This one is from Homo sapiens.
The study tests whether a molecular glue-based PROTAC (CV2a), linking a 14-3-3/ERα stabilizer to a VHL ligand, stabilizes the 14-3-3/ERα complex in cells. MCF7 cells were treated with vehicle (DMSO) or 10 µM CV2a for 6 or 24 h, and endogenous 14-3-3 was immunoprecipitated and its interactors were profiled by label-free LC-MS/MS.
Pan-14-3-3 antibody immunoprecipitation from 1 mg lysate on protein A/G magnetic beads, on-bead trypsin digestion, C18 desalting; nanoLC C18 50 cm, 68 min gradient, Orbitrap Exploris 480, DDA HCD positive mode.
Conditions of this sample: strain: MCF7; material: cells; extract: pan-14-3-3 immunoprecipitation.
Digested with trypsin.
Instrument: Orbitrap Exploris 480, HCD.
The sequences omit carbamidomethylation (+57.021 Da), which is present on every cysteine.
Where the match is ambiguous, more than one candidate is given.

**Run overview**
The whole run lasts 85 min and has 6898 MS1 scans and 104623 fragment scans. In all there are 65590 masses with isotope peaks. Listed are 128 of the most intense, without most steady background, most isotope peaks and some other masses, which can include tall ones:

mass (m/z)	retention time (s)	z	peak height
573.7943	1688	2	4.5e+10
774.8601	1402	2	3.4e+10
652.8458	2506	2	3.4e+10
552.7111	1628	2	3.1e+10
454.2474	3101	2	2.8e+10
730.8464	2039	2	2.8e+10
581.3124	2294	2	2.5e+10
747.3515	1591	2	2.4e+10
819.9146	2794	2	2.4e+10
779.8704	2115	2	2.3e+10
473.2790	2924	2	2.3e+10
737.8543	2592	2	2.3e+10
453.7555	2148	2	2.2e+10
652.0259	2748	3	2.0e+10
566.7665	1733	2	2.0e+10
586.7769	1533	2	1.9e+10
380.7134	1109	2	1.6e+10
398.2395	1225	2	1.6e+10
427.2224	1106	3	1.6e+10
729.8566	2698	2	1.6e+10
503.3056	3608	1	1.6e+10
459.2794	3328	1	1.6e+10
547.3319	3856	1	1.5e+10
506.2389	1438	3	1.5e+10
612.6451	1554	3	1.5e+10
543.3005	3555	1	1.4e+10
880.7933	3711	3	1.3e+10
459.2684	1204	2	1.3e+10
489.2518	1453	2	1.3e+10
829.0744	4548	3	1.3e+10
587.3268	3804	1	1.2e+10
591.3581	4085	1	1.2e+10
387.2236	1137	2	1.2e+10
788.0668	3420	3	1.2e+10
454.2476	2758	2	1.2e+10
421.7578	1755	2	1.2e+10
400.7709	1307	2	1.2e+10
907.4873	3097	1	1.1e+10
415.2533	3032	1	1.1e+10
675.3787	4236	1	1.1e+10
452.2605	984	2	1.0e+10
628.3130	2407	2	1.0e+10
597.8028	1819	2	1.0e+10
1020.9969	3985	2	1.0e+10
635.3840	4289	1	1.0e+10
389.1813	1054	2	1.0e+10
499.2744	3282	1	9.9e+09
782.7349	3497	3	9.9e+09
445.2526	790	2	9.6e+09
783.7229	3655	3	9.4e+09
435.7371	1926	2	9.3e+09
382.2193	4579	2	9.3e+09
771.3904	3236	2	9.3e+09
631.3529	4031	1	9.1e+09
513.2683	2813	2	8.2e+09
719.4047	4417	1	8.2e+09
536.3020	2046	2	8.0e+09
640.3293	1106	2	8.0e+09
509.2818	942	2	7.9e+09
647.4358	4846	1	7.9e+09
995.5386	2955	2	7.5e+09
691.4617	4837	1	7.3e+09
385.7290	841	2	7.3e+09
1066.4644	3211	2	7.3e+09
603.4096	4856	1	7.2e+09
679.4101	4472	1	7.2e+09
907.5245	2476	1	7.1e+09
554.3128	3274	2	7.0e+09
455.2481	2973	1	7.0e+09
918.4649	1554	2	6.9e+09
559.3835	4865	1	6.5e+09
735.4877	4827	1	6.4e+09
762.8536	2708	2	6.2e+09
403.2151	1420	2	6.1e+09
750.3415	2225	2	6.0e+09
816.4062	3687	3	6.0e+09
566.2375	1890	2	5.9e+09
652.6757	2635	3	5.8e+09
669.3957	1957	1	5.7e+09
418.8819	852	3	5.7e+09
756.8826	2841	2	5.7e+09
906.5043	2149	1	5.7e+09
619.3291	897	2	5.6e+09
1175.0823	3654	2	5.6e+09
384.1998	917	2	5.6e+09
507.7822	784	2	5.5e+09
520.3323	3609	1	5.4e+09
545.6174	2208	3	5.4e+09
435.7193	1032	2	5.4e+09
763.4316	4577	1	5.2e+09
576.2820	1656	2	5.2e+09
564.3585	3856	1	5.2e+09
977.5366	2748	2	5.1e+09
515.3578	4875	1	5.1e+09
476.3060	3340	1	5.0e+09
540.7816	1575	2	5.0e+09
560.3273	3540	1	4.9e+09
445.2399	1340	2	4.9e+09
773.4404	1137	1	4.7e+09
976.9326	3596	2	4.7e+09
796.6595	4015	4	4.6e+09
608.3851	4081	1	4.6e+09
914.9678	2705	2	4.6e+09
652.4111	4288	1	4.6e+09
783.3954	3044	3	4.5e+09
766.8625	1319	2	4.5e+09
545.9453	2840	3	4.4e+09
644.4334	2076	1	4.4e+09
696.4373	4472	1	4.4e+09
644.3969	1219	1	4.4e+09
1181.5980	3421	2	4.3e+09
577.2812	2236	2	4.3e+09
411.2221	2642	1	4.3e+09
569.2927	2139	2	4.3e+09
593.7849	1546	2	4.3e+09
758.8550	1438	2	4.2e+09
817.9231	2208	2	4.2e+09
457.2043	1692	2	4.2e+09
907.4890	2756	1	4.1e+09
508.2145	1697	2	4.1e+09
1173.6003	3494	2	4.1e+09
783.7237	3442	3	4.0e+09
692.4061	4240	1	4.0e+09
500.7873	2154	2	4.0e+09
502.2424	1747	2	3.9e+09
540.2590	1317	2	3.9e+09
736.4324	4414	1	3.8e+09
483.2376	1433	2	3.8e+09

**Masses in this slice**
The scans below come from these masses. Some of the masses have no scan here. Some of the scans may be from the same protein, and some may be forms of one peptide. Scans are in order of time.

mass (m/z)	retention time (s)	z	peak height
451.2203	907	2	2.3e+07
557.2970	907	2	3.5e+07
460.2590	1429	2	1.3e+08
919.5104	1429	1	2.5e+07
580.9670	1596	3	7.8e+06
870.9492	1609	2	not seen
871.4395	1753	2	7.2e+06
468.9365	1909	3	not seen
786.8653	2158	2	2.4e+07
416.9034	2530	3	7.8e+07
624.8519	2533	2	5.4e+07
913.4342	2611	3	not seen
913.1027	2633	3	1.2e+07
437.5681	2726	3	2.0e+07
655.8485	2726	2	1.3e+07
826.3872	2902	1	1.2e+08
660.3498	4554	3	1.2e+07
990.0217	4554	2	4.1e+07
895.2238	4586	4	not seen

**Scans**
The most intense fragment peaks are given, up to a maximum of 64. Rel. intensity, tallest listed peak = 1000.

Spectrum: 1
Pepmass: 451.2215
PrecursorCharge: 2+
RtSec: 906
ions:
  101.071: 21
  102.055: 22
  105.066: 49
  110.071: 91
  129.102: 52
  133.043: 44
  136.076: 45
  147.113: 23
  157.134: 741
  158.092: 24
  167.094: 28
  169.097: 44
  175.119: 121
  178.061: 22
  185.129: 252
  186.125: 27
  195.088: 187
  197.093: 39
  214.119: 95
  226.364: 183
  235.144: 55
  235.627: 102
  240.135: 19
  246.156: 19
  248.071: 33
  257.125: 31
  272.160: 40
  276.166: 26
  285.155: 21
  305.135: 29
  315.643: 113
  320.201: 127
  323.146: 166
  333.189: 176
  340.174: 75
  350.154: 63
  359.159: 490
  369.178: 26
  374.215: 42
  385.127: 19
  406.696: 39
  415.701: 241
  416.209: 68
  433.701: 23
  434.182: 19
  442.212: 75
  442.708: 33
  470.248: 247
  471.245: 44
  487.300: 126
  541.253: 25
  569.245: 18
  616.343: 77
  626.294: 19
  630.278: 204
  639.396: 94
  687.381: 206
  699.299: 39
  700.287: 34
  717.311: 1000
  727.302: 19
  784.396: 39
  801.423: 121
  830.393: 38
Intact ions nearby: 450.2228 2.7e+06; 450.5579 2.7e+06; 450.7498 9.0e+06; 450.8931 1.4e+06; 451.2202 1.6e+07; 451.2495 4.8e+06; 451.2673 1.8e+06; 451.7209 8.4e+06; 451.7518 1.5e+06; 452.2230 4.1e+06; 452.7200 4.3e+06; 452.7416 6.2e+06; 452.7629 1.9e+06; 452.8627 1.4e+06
Peak labels: 175.119: y1 +R; 276.166: y2 +T; 333.189: y3 +G; 470.248: y4 +H; 235.627: y4^2; 630.278: y5 +C; 315.643: y5^2; 717.311: y6 +S; 359.159: y6^2; 830.393: y7 +L; 415.701: y7^2; 185.129: b2 +AL; 272.160: b3 +S; 569.245: b5 +CH; 158.092: y1-NH3; 699.299: y6-H2O; 700.287: y6-NH3; 350.154: y6-H2O^2; 406.696: y7-H2O^2; 157.134: a2; 541.253: a5; 442.212: precursor-H2O^2; 442.708: precursor-NH3^2; 167.094: int. HG-CO; 195.088: int. HG; 248.071: int. SC; 385.127: int. SCH; 110.071: imm. H; 133.043: imm. C(cam)
Candidate sequences:
1. ALSCHGTR (99%)
Protein: Protein TANC2 (TANC2, Q9HCD6)

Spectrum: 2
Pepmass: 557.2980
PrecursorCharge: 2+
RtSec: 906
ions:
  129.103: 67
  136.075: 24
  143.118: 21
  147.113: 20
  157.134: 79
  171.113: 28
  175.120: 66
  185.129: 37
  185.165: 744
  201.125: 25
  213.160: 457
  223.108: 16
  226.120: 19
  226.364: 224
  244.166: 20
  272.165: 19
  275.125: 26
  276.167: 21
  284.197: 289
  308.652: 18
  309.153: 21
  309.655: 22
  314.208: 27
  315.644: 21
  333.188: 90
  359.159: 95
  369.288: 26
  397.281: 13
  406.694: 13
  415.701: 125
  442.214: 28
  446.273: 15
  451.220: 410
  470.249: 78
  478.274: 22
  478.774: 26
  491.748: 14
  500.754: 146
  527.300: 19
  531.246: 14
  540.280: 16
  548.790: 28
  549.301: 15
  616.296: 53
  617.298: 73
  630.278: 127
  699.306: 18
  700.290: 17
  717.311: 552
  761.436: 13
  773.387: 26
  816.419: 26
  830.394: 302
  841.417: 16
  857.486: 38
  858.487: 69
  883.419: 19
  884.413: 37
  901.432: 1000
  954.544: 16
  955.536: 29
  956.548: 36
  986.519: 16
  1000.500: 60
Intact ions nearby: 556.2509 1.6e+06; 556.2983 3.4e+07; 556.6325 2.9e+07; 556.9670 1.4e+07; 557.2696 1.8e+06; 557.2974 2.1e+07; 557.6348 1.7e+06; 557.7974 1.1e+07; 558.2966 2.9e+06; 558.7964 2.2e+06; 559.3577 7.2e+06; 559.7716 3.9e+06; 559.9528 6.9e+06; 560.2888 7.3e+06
Against scan 1, this peptide measures about 212.15 Da heavier. The two peak together, so the shorter may have broken off the longer in the ion source. Recurring here: scan 1's y3, y4, y5, y5^2, y6, y6^2, y7 and y7^2. Shifted by that mass: that scan's b2 to 397.281 (b4 here).
Peak labels: 175.120: y1 +R; 276.167: y2 +T; 333.188: y3 +G; 470.249: y4 +H; 630.278: y5 +C; 315.644: y5^2; 717.311: y6 +S; 359.159: y6^2; 830.394: y7 +L; 415.701: y7^2; 901.432: y8 +A; 451.220: y8^2; 1000.500: y9 +V; 500.754: y9^2; 213.160: b2 +LV; 284.197: b3 +A; 397.281: b4 +L; 699.306: y6-H2O; 700.290: y6-NH3; 406.694: y7-H2O^2; 883.419: y8-H2O; 884.413: y8-NH3; 442.214: y8-H2O^2; 491.748: y9-H2O^2; 185.165: a2; 369.288: a4; 143.118: int. VA-CO; 157.134: int. AL-CO; 171.113: int. VA; 185.129: int. AL; 201.125: int. LS
Candidate sequences:
1. LVALSCHGTR (99%)
Protein: Protein TANC2 (TANC2, Q9HCD6)
Probably co-isolated: HHLNNPPPSQVGLTR, charge 3, m/z 556.30; its peaks: 275.125: b2; 446.273: y4; 616.296: b5; 857.486: y8; 954.544: y9

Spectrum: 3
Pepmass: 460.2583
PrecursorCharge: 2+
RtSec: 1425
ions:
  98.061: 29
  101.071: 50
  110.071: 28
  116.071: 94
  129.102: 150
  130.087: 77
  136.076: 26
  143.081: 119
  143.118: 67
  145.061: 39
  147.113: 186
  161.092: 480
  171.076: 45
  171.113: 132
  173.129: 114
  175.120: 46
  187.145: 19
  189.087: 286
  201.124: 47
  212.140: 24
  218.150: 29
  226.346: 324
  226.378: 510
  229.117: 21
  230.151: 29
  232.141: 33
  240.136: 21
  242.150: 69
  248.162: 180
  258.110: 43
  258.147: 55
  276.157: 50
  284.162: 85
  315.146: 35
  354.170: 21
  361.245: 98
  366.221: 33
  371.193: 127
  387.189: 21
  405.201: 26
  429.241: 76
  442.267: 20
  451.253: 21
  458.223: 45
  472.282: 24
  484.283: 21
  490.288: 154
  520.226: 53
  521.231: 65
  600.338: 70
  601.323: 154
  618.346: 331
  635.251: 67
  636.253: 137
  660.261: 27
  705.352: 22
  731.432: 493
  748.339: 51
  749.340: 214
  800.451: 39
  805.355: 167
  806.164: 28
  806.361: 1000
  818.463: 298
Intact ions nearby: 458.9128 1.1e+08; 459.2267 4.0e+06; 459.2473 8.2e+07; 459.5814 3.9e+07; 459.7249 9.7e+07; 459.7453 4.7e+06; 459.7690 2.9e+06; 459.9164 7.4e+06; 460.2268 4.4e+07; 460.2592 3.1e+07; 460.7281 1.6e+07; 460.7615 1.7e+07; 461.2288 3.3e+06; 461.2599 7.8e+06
Peak labels: 147.113: y1 +K; 248.162: y2 +T; 361.245: y3 +I; 490.288: y4 +E; 618.346: y5 +Q; 731.432: y6 +L; 366.221: y6^2; 818.463: y7 +S; 189.087: b2 +TS; 129.102: y1-H2O; 130.087: y1-NH3; 230.151: y2-H2O; 472.282: y4-H2O; 600.338: y5-H2O; 601.323: y5-NH3; 800.451: y7-H2O; 171.076: b2-H2O; 284.162: b3-H2O; 161.092: a2; 451.253: precursor-H2O^2; 173.129: int. SL-CO; 201.124: int. SL; 242.150: int. LQ; 258.110: int. QE; 371.193: int. LQE; 458.223: int. SLQE; 101.071: imm. Q
Candidate sequences:
1. TSLQEITK (99%)
Protein: Protein TANC2 (TANC2, Q9HCD6)
Probably co-isolated: IGLDDEEK, charge 2, m/z 459.73; its peaks: 171.113: b2; 276.157: y2; 405.201: y3; 520.226: y4; 635.251: y5; 748.339: y6; 805.355: y7

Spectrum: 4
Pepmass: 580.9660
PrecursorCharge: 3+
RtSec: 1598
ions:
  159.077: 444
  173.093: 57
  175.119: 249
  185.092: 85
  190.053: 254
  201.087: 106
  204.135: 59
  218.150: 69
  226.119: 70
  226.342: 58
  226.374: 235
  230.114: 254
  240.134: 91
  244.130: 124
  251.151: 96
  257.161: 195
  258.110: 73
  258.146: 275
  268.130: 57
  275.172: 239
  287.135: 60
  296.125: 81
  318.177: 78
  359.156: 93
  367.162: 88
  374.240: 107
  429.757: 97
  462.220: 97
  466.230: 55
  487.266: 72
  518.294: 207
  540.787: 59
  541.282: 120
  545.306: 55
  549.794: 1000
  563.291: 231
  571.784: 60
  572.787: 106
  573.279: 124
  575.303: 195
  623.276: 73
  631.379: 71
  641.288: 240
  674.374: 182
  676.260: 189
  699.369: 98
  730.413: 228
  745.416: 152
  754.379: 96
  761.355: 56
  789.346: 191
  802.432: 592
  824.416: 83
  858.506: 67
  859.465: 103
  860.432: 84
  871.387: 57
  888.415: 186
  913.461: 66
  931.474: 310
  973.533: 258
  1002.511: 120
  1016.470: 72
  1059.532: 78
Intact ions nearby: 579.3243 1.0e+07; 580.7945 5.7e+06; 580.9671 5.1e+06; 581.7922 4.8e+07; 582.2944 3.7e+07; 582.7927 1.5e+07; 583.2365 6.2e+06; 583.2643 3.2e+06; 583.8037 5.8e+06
Peak labels: 204.135: y2 +GK; 318.177: y3 +N; 518.294: y5 +SL; 631.379: y6 +I; 745.416: y7 +N; 859.465: y8 +N; 251.151: b2 +IH; 641.288: b6; 754.379: b7 +I; 623.276: b6-H2O
Candidate sequences:
1. IHSSSEIQNNISLNGK (90%)
Protein: Protein TANC2 (TANC2, Q9HCD6)
Probably co-isolated: TGAEGAVLDEAK, charge 2, m/z 580.79; its peaks: 159.077: b2; 218.150: y2; 230.114: b3; 359.156: b4; 462.220: y4; 575.303: y5; 674.374: y6; 699.369: b8; 802.432: y8; 931.474: y9; 1002.511: y10; 1059.532: y11

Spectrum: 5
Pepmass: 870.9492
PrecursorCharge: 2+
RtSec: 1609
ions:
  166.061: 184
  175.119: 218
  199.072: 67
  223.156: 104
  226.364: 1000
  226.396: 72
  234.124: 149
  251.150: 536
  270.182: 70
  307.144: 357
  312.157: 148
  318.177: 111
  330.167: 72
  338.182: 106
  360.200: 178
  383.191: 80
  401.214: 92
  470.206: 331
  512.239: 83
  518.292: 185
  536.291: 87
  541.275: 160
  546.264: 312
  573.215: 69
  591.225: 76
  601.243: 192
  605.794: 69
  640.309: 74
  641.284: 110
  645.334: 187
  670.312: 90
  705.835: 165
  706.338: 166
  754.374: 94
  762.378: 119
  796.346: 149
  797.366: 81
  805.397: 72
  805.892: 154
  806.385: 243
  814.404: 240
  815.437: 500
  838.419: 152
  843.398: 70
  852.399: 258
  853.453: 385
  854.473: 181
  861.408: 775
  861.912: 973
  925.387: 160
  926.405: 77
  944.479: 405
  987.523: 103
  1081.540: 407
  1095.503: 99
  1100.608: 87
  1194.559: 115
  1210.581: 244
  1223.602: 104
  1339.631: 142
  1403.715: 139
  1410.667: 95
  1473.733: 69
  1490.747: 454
The same neutral mass as scan 4, at another charge and at about the same time. Recurring here: scan 4's b2, b6, b7, y3 and y5.
Peak labels: 318.177: y3 +NGK; 518.292: y5 +SL; 987.523: y9; 1100.608: y10 +I; 1403.715: y13 +SSE; 1490.747: y14 +S; 814.404: y15^2 +H; 251.150: b2 +IH; 338.182: b3 +S; 641.284: b6 +SSE; 754.374: b7 +I; 1223.602: b11; 805.397: y15-H2O^2; 805.892: y15-NH3^2; 223.156: a2; 312.157: int. SEI-H2O; 330.167: int. SEI
Candidate sequences:
1. IHSSSEIQNNISLNGK (99%)
Protein: Protein TANC2 (TANC2, Q9HCD6)

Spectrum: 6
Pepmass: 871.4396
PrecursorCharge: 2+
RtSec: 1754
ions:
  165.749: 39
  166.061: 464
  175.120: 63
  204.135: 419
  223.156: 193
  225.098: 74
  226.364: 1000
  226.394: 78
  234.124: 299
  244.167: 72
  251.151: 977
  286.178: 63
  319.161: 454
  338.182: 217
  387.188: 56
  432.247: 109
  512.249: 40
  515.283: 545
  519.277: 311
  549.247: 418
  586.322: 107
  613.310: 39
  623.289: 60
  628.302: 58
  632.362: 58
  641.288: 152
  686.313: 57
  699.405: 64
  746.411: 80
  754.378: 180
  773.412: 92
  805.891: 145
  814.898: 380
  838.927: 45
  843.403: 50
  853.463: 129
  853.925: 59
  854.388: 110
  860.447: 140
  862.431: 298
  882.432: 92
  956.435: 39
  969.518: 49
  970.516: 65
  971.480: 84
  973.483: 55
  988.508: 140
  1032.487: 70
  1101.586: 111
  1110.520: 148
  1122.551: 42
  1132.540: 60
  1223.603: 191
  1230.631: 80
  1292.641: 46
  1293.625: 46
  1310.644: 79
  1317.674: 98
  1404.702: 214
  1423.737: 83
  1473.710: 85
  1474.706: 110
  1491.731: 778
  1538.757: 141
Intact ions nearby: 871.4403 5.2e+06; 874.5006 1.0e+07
Compared with scan 5, the neutral mass is about 0.98 Da heavier. Shared peaks include scan 5's b2, b3, b6, b7 and b11. Shifted by that mass: that scan's y3 to 319.161, y5 to 519.277, y9 to 988.508, y10 to 1101.586, y13 to 1404.702.
Peak labels: 204.135: y2 +GK; 319.161: y3 +N[Deamidated]; 432.247: y4 +L; 519.277: y5 +S; 632.362: y6 +I; 746.411: y7 +N; 860.447: y8 +N; 988.508: y9 +Q; 1101.586: y10 +I; 1230.631: y11 +E; 1317.674: y12 +S; 1404.702: y13 +S; 1491.731: y14 +S; 814.898: y15^2 +H; 251.151: b2 +IH; 338.182: b3 +S; 512.249: b5 +SS; 641.288: b6 +E; 754.378: b7 +I; 882.432: b8 +Q; 1110.520: b10 +NN; 1223.603: b11 +I; 1310.644: b12 +S; 1423.737: b13 +L; 1538.757: b14 +N[Deamidated]; 971.480: y9-NH3; 1473.710: y14-H2O; 1474.706: y14-NH3; 805.891: y15-H2O^2; 1292.641: b12-H2O; 1293.625: b12-NH3; 223.156: a2; 862.431: precursor-H2O^2; 225.098: int. HS
Candidate sequences:
1. IHSSSEIQNNISLN[Deamidated]GK (99%)
Protein: Protein TANC2 (TANC2, Q9HCD6)

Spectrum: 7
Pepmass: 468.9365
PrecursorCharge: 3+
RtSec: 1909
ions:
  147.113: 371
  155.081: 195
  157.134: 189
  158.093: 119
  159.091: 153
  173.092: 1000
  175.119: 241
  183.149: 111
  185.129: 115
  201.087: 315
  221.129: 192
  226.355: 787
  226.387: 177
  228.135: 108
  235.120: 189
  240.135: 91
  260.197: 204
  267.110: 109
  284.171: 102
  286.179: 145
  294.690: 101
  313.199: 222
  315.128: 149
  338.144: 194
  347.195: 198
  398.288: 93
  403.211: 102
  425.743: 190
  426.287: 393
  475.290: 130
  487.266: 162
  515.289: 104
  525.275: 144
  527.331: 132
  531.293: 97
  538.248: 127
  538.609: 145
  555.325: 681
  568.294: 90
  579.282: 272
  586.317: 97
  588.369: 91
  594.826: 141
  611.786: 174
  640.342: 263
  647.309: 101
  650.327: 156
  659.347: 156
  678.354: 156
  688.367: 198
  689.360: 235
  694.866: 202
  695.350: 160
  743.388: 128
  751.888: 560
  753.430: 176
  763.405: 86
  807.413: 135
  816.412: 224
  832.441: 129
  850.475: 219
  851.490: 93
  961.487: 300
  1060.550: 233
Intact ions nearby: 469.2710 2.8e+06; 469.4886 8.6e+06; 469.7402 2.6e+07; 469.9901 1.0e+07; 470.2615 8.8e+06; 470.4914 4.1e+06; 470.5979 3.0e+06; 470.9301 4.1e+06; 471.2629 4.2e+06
Peak labels: 147.113: y1 +K; 284.171: y2 +H; 640.342: y5 +ENL; 753.430: y6 +L; 850.475: y7 +P; 425.743: y7^2; 313.199: b3 +RGV; 426.287: b4 +L; 555.325: b5 +E; 398.288: a4; 527.331: a5
Candidate sequences:
1. RGVLEPLENLHK (99%)
Protein: Protein TANC2 (TANC2, Q9HCD6)
Probably co-isolated: TAAENAEKVEDELKAEK, charge 4, m/z 469.49; its peaks: 173.092: b2; 347.195: y3; 475.290: y4; 588.369: y5; 832.441: y7; 961.487: y8; 1060.550: y9

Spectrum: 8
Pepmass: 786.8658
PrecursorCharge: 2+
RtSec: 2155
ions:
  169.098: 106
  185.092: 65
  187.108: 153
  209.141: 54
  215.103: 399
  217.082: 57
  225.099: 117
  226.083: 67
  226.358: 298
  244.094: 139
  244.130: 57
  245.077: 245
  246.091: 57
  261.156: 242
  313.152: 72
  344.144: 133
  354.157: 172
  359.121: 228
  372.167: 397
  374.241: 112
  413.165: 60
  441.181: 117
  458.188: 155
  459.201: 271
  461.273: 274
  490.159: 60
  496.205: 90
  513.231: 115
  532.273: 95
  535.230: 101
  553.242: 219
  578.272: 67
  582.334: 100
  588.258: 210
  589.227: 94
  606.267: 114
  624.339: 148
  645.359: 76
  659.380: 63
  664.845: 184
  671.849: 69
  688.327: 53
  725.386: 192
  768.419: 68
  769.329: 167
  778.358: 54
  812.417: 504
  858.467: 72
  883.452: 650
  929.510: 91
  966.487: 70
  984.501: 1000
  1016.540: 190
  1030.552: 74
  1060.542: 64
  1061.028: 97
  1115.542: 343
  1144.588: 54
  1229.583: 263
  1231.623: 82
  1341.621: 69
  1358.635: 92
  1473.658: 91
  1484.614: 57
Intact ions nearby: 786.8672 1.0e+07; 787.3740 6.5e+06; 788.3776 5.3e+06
Peak labels: 261.156: y2 +NK; 374.241: y3 +L; 461.273: y4 +S; 624.339: y5 +Y; 725.386: y6 +T; 812.417: y7 +S; 883.452: y8 +A; 984.501: y9 +T; 1115.542: y10 +M; 1229.583: y11 +N; 1358.635: y12 +E; 1473.658: y13 +D; 215.103: b2 +VD; 344.144: b3 +E; 458.188: b4 +N; 589.227: b5 +M; 244.130: y2-NH3; 966.487: y9-H2O; 187.108: a2; 778.358: precursor-NH3^2; 217.082: int. DE-CO; 226.083: int. EN-H2O; 244.094: int. EN; 245.077: int. DE; 246.091: int. NM; 359.121: int. DEN; 490.159: int. DENM
Candidate sequences:
1. VDENMTASTYSLNK (99%)
Protein: Protein TANC2 (TANC2, Q9HCD6)

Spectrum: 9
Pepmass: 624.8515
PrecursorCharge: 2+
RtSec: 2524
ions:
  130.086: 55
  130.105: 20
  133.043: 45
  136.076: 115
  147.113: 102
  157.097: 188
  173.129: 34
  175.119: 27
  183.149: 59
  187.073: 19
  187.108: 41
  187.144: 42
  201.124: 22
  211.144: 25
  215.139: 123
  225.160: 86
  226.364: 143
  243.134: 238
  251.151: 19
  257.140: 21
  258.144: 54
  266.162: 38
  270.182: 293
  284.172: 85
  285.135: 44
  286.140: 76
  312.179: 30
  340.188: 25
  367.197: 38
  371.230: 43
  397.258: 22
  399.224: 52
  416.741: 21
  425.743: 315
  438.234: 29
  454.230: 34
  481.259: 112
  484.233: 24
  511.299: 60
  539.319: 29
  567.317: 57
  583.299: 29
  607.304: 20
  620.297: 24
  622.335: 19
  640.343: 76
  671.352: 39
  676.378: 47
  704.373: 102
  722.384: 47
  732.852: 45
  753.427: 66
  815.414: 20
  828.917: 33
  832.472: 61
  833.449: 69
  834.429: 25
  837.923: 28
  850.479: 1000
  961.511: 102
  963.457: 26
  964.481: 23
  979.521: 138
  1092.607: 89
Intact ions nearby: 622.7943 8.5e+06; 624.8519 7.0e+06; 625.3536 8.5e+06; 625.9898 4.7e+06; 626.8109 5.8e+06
Against scan 7, the neutral mass is about 156.10 Da lighter. The peaks in common include that scan's y1, y2, y5, y6, y7 and y7^2. Moved by the same mass: that scan's b3 to 157.097 (b2 here), b4 to 270.182 (b3 here), b5 to 399.224 (b4 here).
Peak labels: 147.113: y1 +K; 284.172: y2 +H; 397.258: y3 +L; 511.299: y4 +N; 640.343: y5 +E; 753.427: y6 +L; 850.479: y7 +P; 425.743: y7^2; 979.521: y8 +E; 1092.607: y9 +L; 157.097: b2 +GV; 270.182: b3 +L; 399.224: b4 +E; 130.086: y1-NH3; 266.162: y2-H2O; 622.335: y5-H2O; 832.472: y7-H2O; 833.449: y7-NH3; 416.741: y7-H2O^2; 961.511: y8-H2O; 481.259: y8-H2O^2; 834.429: b8-H2O; 371.230: a4; 183.149: int. PL-CO; 211.144: int. PL; 215.139: int. LE-CO; 243.134: int. LE; 251.151: int. LH; 340.188: int. LEP; 454.230: int. PLEN; 567.317: int. PLENL; 704.373: int. PLENLH
Candidate sequences:
1. GVLEPLENLHK (99%)
Protein: Protein TANC2 (TANC2, Q9HCD6)

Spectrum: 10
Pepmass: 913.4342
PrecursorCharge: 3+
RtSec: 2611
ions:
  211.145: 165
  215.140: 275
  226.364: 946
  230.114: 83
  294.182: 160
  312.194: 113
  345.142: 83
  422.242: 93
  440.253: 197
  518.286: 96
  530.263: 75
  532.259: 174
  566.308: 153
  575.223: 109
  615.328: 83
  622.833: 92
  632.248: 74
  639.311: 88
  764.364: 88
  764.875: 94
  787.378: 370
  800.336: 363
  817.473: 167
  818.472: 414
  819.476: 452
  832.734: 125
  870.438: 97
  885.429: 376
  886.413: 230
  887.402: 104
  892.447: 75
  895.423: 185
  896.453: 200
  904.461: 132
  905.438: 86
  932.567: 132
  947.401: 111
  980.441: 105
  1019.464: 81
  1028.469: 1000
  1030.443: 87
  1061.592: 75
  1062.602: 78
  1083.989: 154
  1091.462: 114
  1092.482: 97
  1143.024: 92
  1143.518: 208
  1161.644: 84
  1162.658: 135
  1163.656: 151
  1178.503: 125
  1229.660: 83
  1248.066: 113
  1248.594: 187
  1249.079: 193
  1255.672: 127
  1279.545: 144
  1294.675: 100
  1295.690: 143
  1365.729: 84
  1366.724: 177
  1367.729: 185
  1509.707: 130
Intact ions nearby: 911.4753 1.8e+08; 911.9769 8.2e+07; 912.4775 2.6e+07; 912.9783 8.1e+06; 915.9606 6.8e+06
Peak labels: 532.259: y4; 787.378: y7 +PGT; 947.401: y8 +C; 1091.462: y10 +GS; 1178.503: y11 +S; 1279.545: y12 +T; 1028.469: y20^2; 1092.482: y21^2 +Q; 1143.024: y22^2 +T; 1248.066: y24^2 +PL; 1019.464: y20-H2O^2; 1083.989: y21-NH3^2; 1143.518: b23-NH3^2; 215.140: a2; 312.194: a3; 440.253: int. PLTQ
Candidate sequences:
1. ELPLTQPPSAHSSITSGSCPGTPEMR selected as M+1 (65%)
2. ELPLTQ[Deamidated]PPSAHSSITSGSCPGTPEMR (25%)
3. something unlisted (10%)
Deamidation and a 13C precursor both add about 1 Da.
Protein: Protein TANC2 (TANC2, Q9HCD6)

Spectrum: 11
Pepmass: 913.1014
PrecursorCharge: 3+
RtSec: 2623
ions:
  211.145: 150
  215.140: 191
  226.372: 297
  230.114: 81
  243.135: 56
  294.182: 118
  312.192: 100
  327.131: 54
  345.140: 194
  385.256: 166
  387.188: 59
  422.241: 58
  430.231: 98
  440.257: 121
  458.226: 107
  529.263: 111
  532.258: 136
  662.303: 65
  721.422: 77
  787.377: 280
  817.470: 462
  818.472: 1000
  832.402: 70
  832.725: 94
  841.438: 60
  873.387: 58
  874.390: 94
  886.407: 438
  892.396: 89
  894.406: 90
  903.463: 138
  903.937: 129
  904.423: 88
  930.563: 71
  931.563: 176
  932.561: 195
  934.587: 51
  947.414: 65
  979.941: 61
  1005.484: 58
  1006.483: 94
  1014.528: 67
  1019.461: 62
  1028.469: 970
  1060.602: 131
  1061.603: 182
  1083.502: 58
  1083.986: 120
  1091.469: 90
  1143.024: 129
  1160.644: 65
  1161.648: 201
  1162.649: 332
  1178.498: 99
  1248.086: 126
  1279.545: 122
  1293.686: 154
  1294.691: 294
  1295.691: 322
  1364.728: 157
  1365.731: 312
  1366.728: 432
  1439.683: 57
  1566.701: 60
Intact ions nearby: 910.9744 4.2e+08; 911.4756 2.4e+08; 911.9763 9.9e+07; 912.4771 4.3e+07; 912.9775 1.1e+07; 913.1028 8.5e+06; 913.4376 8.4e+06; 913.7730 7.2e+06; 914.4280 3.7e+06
Peak labels: 532.258: y4; 787.377: y7 +PGT; 947.414: y8 +C; 1091.469: y10 +GS; 1178.498: y11 +S; 1279.545: y12 +T; 1566.701: y15 +SSI; 979.941: y19^2; 1028.469: y20^2 +P; 1143.024: y22^2 +TQ; 1248.086: y24^2 +PL; 832.402: y24^3; 243.135: b2 +EL; 1019.461: y20-H2O^2; 1083.502: y21-H2O^2; 1083.986: y21-NH3^2; 215.140: a2; 312.192: a3
Candidate sequences:
1. ELPLTQPPSAHSSITSGSCPGTPEMR (90%)
Protein: Protein TANC2 (TANC2, Q9HCD6)

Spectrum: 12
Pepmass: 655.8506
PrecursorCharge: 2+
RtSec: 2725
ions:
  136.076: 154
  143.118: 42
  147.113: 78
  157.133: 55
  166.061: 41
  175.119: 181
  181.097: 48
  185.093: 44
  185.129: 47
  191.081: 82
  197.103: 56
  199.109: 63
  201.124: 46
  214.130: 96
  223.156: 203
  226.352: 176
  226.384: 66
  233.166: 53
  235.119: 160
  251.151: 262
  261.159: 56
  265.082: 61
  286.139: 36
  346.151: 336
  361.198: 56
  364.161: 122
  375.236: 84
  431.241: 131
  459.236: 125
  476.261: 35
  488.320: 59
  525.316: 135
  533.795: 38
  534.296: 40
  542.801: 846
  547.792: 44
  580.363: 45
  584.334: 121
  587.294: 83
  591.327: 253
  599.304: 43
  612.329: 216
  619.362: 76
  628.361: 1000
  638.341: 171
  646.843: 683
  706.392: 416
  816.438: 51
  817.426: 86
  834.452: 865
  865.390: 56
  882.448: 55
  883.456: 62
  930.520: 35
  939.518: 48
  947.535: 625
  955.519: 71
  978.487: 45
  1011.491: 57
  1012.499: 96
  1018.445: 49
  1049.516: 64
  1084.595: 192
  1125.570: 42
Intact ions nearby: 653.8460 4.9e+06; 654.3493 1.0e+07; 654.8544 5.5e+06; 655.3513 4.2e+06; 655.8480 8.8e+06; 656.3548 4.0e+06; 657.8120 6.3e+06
Peak labels: 175.119: y1 +R; 375.236: y3 +SL; 488.320: y4 +L; 619.362: y5 +M; 706.392: y6 +S; 834.452: y7 +Q; 947.535: y8 +L; 1084.595: y9 +H; 542.801: y9^2; 591.327: y10^2 +P; 364.161: b3 +EPH; 816.438: y7-H2O; 817.426: y7-NH3; 533.795: y9-H2O^2; 346.151: b3-H2O; 459.236: b4-H2O; 587.294: b5-H2O; 199.109: a2; 646.843: precursor-H2O^2; 201.124: int. LS; 223.156: int. HL-CO; 235.119: int. PH; 251.151: int. HL; 476.261: int. PHLQ; 534.296: y9-H2O^2 isotope
Candidate sequences:
1. EPHLQSMLSLR (99%)
Protein: Protein TANC2 (TANC2, Q9HCD6)

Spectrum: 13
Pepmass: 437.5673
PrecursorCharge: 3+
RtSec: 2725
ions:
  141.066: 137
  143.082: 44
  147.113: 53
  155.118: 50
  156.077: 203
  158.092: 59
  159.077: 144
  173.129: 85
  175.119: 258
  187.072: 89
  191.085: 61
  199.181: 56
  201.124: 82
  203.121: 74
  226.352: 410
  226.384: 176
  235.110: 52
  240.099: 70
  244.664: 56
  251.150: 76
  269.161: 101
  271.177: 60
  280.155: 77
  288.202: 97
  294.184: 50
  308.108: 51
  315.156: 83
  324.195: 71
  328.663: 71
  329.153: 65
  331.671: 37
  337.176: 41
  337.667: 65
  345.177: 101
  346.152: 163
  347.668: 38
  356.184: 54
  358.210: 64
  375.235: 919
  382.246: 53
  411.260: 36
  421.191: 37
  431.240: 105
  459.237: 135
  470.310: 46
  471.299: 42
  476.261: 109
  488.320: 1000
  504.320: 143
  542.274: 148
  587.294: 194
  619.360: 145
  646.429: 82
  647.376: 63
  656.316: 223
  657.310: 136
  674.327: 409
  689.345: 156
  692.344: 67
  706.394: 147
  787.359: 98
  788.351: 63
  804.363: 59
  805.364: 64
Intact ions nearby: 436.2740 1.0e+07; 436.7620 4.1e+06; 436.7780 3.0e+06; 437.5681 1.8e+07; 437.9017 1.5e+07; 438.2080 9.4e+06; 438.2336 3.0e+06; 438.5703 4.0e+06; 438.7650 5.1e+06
Same neutral mass as scan 12, in a different charge state and at about the same time. The peaks in common include that scan's y1, y3, y4, y5 and y6.
Peak labels: 175.119: y1 +R; 288.202: y2 +L; 375.235: y3 +S; 488.320: y4 +L; 244.664: y4^2; 619.360: y5 +M; 706.394: y6 +S; 692.344: b6; 158.092: y1-NH3; 271.177: y2-NH3; 358.210: y3-NH3; 470.310: y4-H2O; 346.152: b3-H2O; 459.237: b4-H2O; 587.294: b5-H2O; 674.327: b6-H2O; 337.667: b6-H2O^2; 805.364: b7-H2O; 173.129: int. LS-CO; 201.124: int. LS; 251.150: int. HL; 476.261: int. PHLQ
Candidate sequences:
1. EPHLQSMLSLR (99%)
Protein: Protein TANC2 (TANC2, Q9HCD6)

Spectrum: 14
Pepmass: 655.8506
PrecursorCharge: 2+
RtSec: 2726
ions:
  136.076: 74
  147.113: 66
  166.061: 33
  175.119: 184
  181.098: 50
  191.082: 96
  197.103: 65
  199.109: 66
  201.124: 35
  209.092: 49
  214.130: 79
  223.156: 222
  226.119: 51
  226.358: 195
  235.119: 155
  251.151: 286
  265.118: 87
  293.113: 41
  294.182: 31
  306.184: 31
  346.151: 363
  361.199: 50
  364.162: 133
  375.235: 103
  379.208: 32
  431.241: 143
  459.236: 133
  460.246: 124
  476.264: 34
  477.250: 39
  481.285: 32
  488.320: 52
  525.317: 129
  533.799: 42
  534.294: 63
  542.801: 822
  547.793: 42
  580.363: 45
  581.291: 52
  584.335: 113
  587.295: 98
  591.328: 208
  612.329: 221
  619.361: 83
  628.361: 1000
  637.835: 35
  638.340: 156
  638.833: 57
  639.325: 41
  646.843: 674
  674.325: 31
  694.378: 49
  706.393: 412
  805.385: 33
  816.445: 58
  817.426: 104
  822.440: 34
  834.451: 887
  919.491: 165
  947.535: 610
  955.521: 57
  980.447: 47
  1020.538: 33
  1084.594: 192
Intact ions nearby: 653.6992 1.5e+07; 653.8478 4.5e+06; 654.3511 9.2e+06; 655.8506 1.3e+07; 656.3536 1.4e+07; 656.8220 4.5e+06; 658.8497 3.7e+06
The same precursor as scan 12 and at about the same time. Shared peaks include that scan's y4, y5, y6, y7, y8, y9, y9^2 and y10^2.
Peak labels: 175.119: y1 +R; 375.235: y3 +SL; 488.320: y4 +L; 619.361: y5 +M; 706.393: y6 +S; 834.451: y7 +Q; 947.535: y8 +L; 1084.594: y9 +H; 542.801: y9^2; 591.328: y10^2 +P; 364.162: b3 +EPH; 477.250: b4 +L; 816.445: y7-H2O; 817.426: y7-NH3; 533.799: y9-H2O^2; 209.092: b2-H2O; 346.151: b3-H2O; 459.236: b4-H2O; 587.295: b5-H2O; 674.325: b6-H2O; 199.109: a2; 646.843: precursor-H2O^2; 201.124: int. LS; 223.156: int. HL-CO; 235.119: int. PH; 251.151: int. HL; 379.208: int. HLQ; 476.264: int. PHLQ
Candidate sequences:
1. EPHLQSMLSLR (99%)
Protein: Protein TANC2 (TANC2, Q9HCD6)
Probably co-isolated: EYTPQLSAEFK, charge 2, m/z 656.82; its peaks: 147.113: y1; 293.113: b2; 294.182: y2; 581.291: y5; 694.378: y6; 822.440: y7; 919.491: y8; 1020.538: y9

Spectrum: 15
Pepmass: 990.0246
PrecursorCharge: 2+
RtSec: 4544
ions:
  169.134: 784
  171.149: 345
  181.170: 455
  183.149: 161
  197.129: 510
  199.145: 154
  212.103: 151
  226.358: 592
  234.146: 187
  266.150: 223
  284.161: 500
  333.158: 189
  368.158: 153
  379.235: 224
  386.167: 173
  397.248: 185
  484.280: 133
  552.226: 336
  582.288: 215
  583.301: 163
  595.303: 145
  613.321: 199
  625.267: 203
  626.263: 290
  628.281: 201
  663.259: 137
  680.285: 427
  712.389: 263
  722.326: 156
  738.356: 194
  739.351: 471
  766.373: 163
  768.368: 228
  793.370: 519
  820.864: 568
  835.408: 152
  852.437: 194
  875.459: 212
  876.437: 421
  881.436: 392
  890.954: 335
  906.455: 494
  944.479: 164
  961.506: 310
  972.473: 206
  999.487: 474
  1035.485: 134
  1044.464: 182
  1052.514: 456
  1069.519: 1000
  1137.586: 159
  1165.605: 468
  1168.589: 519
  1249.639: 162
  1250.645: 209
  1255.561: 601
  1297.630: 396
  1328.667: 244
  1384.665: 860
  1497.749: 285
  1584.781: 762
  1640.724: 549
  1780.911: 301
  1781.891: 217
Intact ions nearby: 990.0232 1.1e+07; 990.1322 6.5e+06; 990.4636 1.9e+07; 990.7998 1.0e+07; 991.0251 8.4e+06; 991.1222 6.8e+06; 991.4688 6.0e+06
Peak labels: 552.226: y4; 680.285: y5 +Q; 793.370: y6 +L; 906.455: y7 +L; 1069.519: y8 +Y; 1168.589: y9 +V; 1297.630: y10 +E; 1384.665: y11 +S; 1497.749: y12 +L; 1584.781: y13 +S; 1780.911: y15 +PV; 890.954: y15^2; 199.145: b2 +VV; 663.259: y5-NH3; 171.149: a2; 266.150: int. PVS-H2O; 284.161: int. PVS; 397.248: int. PVSL; 484.280: int. PVSLS; 613.321: int. PVSLSE
Candidate sequences:
1. VVPVSLSEVYLLQCNMK (99%)
Protein: Protein TANC2 (TANC2, Q9HCD6)

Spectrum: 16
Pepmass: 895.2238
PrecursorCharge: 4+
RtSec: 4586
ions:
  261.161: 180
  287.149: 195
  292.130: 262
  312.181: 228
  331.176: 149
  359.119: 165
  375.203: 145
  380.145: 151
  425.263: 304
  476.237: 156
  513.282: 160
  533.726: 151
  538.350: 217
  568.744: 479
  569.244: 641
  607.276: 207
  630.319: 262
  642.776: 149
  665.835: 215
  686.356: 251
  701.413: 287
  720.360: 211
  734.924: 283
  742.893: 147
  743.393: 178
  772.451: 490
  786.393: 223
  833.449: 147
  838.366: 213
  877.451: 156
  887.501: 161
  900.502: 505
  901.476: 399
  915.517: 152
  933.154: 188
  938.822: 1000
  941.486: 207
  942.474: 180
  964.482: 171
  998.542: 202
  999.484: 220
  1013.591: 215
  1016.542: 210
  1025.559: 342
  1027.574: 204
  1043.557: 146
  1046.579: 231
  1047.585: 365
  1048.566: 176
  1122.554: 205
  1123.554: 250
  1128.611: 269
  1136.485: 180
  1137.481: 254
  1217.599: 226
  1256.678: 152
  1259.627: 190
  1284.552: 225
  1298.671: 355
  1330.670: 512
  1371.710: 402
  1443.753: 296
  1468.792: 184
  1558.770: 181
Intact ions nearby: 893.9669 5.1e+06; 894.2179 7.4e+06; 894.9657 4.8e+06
Peak labels: 312.181: y2 +HR; 425.263: y3 +L; 538.350: y4 +I; 701.413: y5 +Y; 772.451: y6 +A; 900.502: y7 +Q; 1013.591: y8 +L; 1128.611: y9 +D; 1256.678: y10 +Q; 1371.710: y11 +D; 686.356: y11^2; 742.893: y12^2 +I; 964.482: y16^2; 938.822: y23^3; 261.161: y4-NH3^2; 359.119: int. DQD; 743.393: y12^2 isotope
Candidate sequences:
1. LLPFHRIFLDRLEENEAIDQDLQAYILHR (90%)
Protein: Protein TANC2 (TANC2, Q9HCD6)

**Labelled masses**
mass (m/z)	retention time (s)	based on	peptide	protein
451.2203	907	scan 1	ALSCHGTR	TANC2
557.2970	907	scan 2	LVALSCHGTR	TANC2
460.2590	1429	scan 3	TSLQEITK	TANC2
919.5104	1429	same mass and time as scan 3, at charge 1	TSLQEITK	TANC2
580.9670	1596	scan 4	IHSSSEIQNNISLNGK	TANC2
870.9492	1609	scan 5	IHSSSEIQNNISLNGK	TANC2
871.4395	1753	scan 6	IHSSSEIQNNISLN[Deamidated]GK	TANC2
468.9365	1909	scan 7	RGVLEPLENLHK	TANC2
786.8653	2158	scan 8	VDENMTASTYSLNK	TANC2
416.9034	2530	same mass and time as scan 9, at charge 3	GVLEPLENLHK	TANC2
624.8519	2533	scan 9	GVLEPLENLHK	TANC2
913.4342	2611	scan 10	ELPLTQPPSAHSSITSGSCPGTPEMR selected as M+1 (uncertain)	TANC2
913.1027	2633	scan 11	ELPLTQPPSAHSSITSGSCPGTPEMR	TANC2
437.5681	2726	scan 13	EPHLQSMLSLR	TANC2
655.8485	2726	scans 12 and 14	EPHLQSMLSLR	TANC2
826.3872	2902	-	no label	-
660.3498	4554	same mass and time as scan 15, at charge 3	VVPVSLSEVYLLQCNMK	TANC2
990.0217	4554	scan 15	VVPVSLSEVYLLQCNMK	TANC2
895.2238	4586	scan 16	LLPFHRIFLDRLEENEAIDQDLQAYILHR	TANC2

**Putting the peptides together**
- Scans 1, 2, 3, 4, 5, 6, 7, 8, 9, 10, 11, 12, 13, 14, 15 and 16: 11 peptides of Protein TANC2 (TANC2, Q9HCD6). These scans cover residues 228-241, 383-392, 413-438, 495-505, 517-528, 581-633 and 678-694 of its 1990 residues.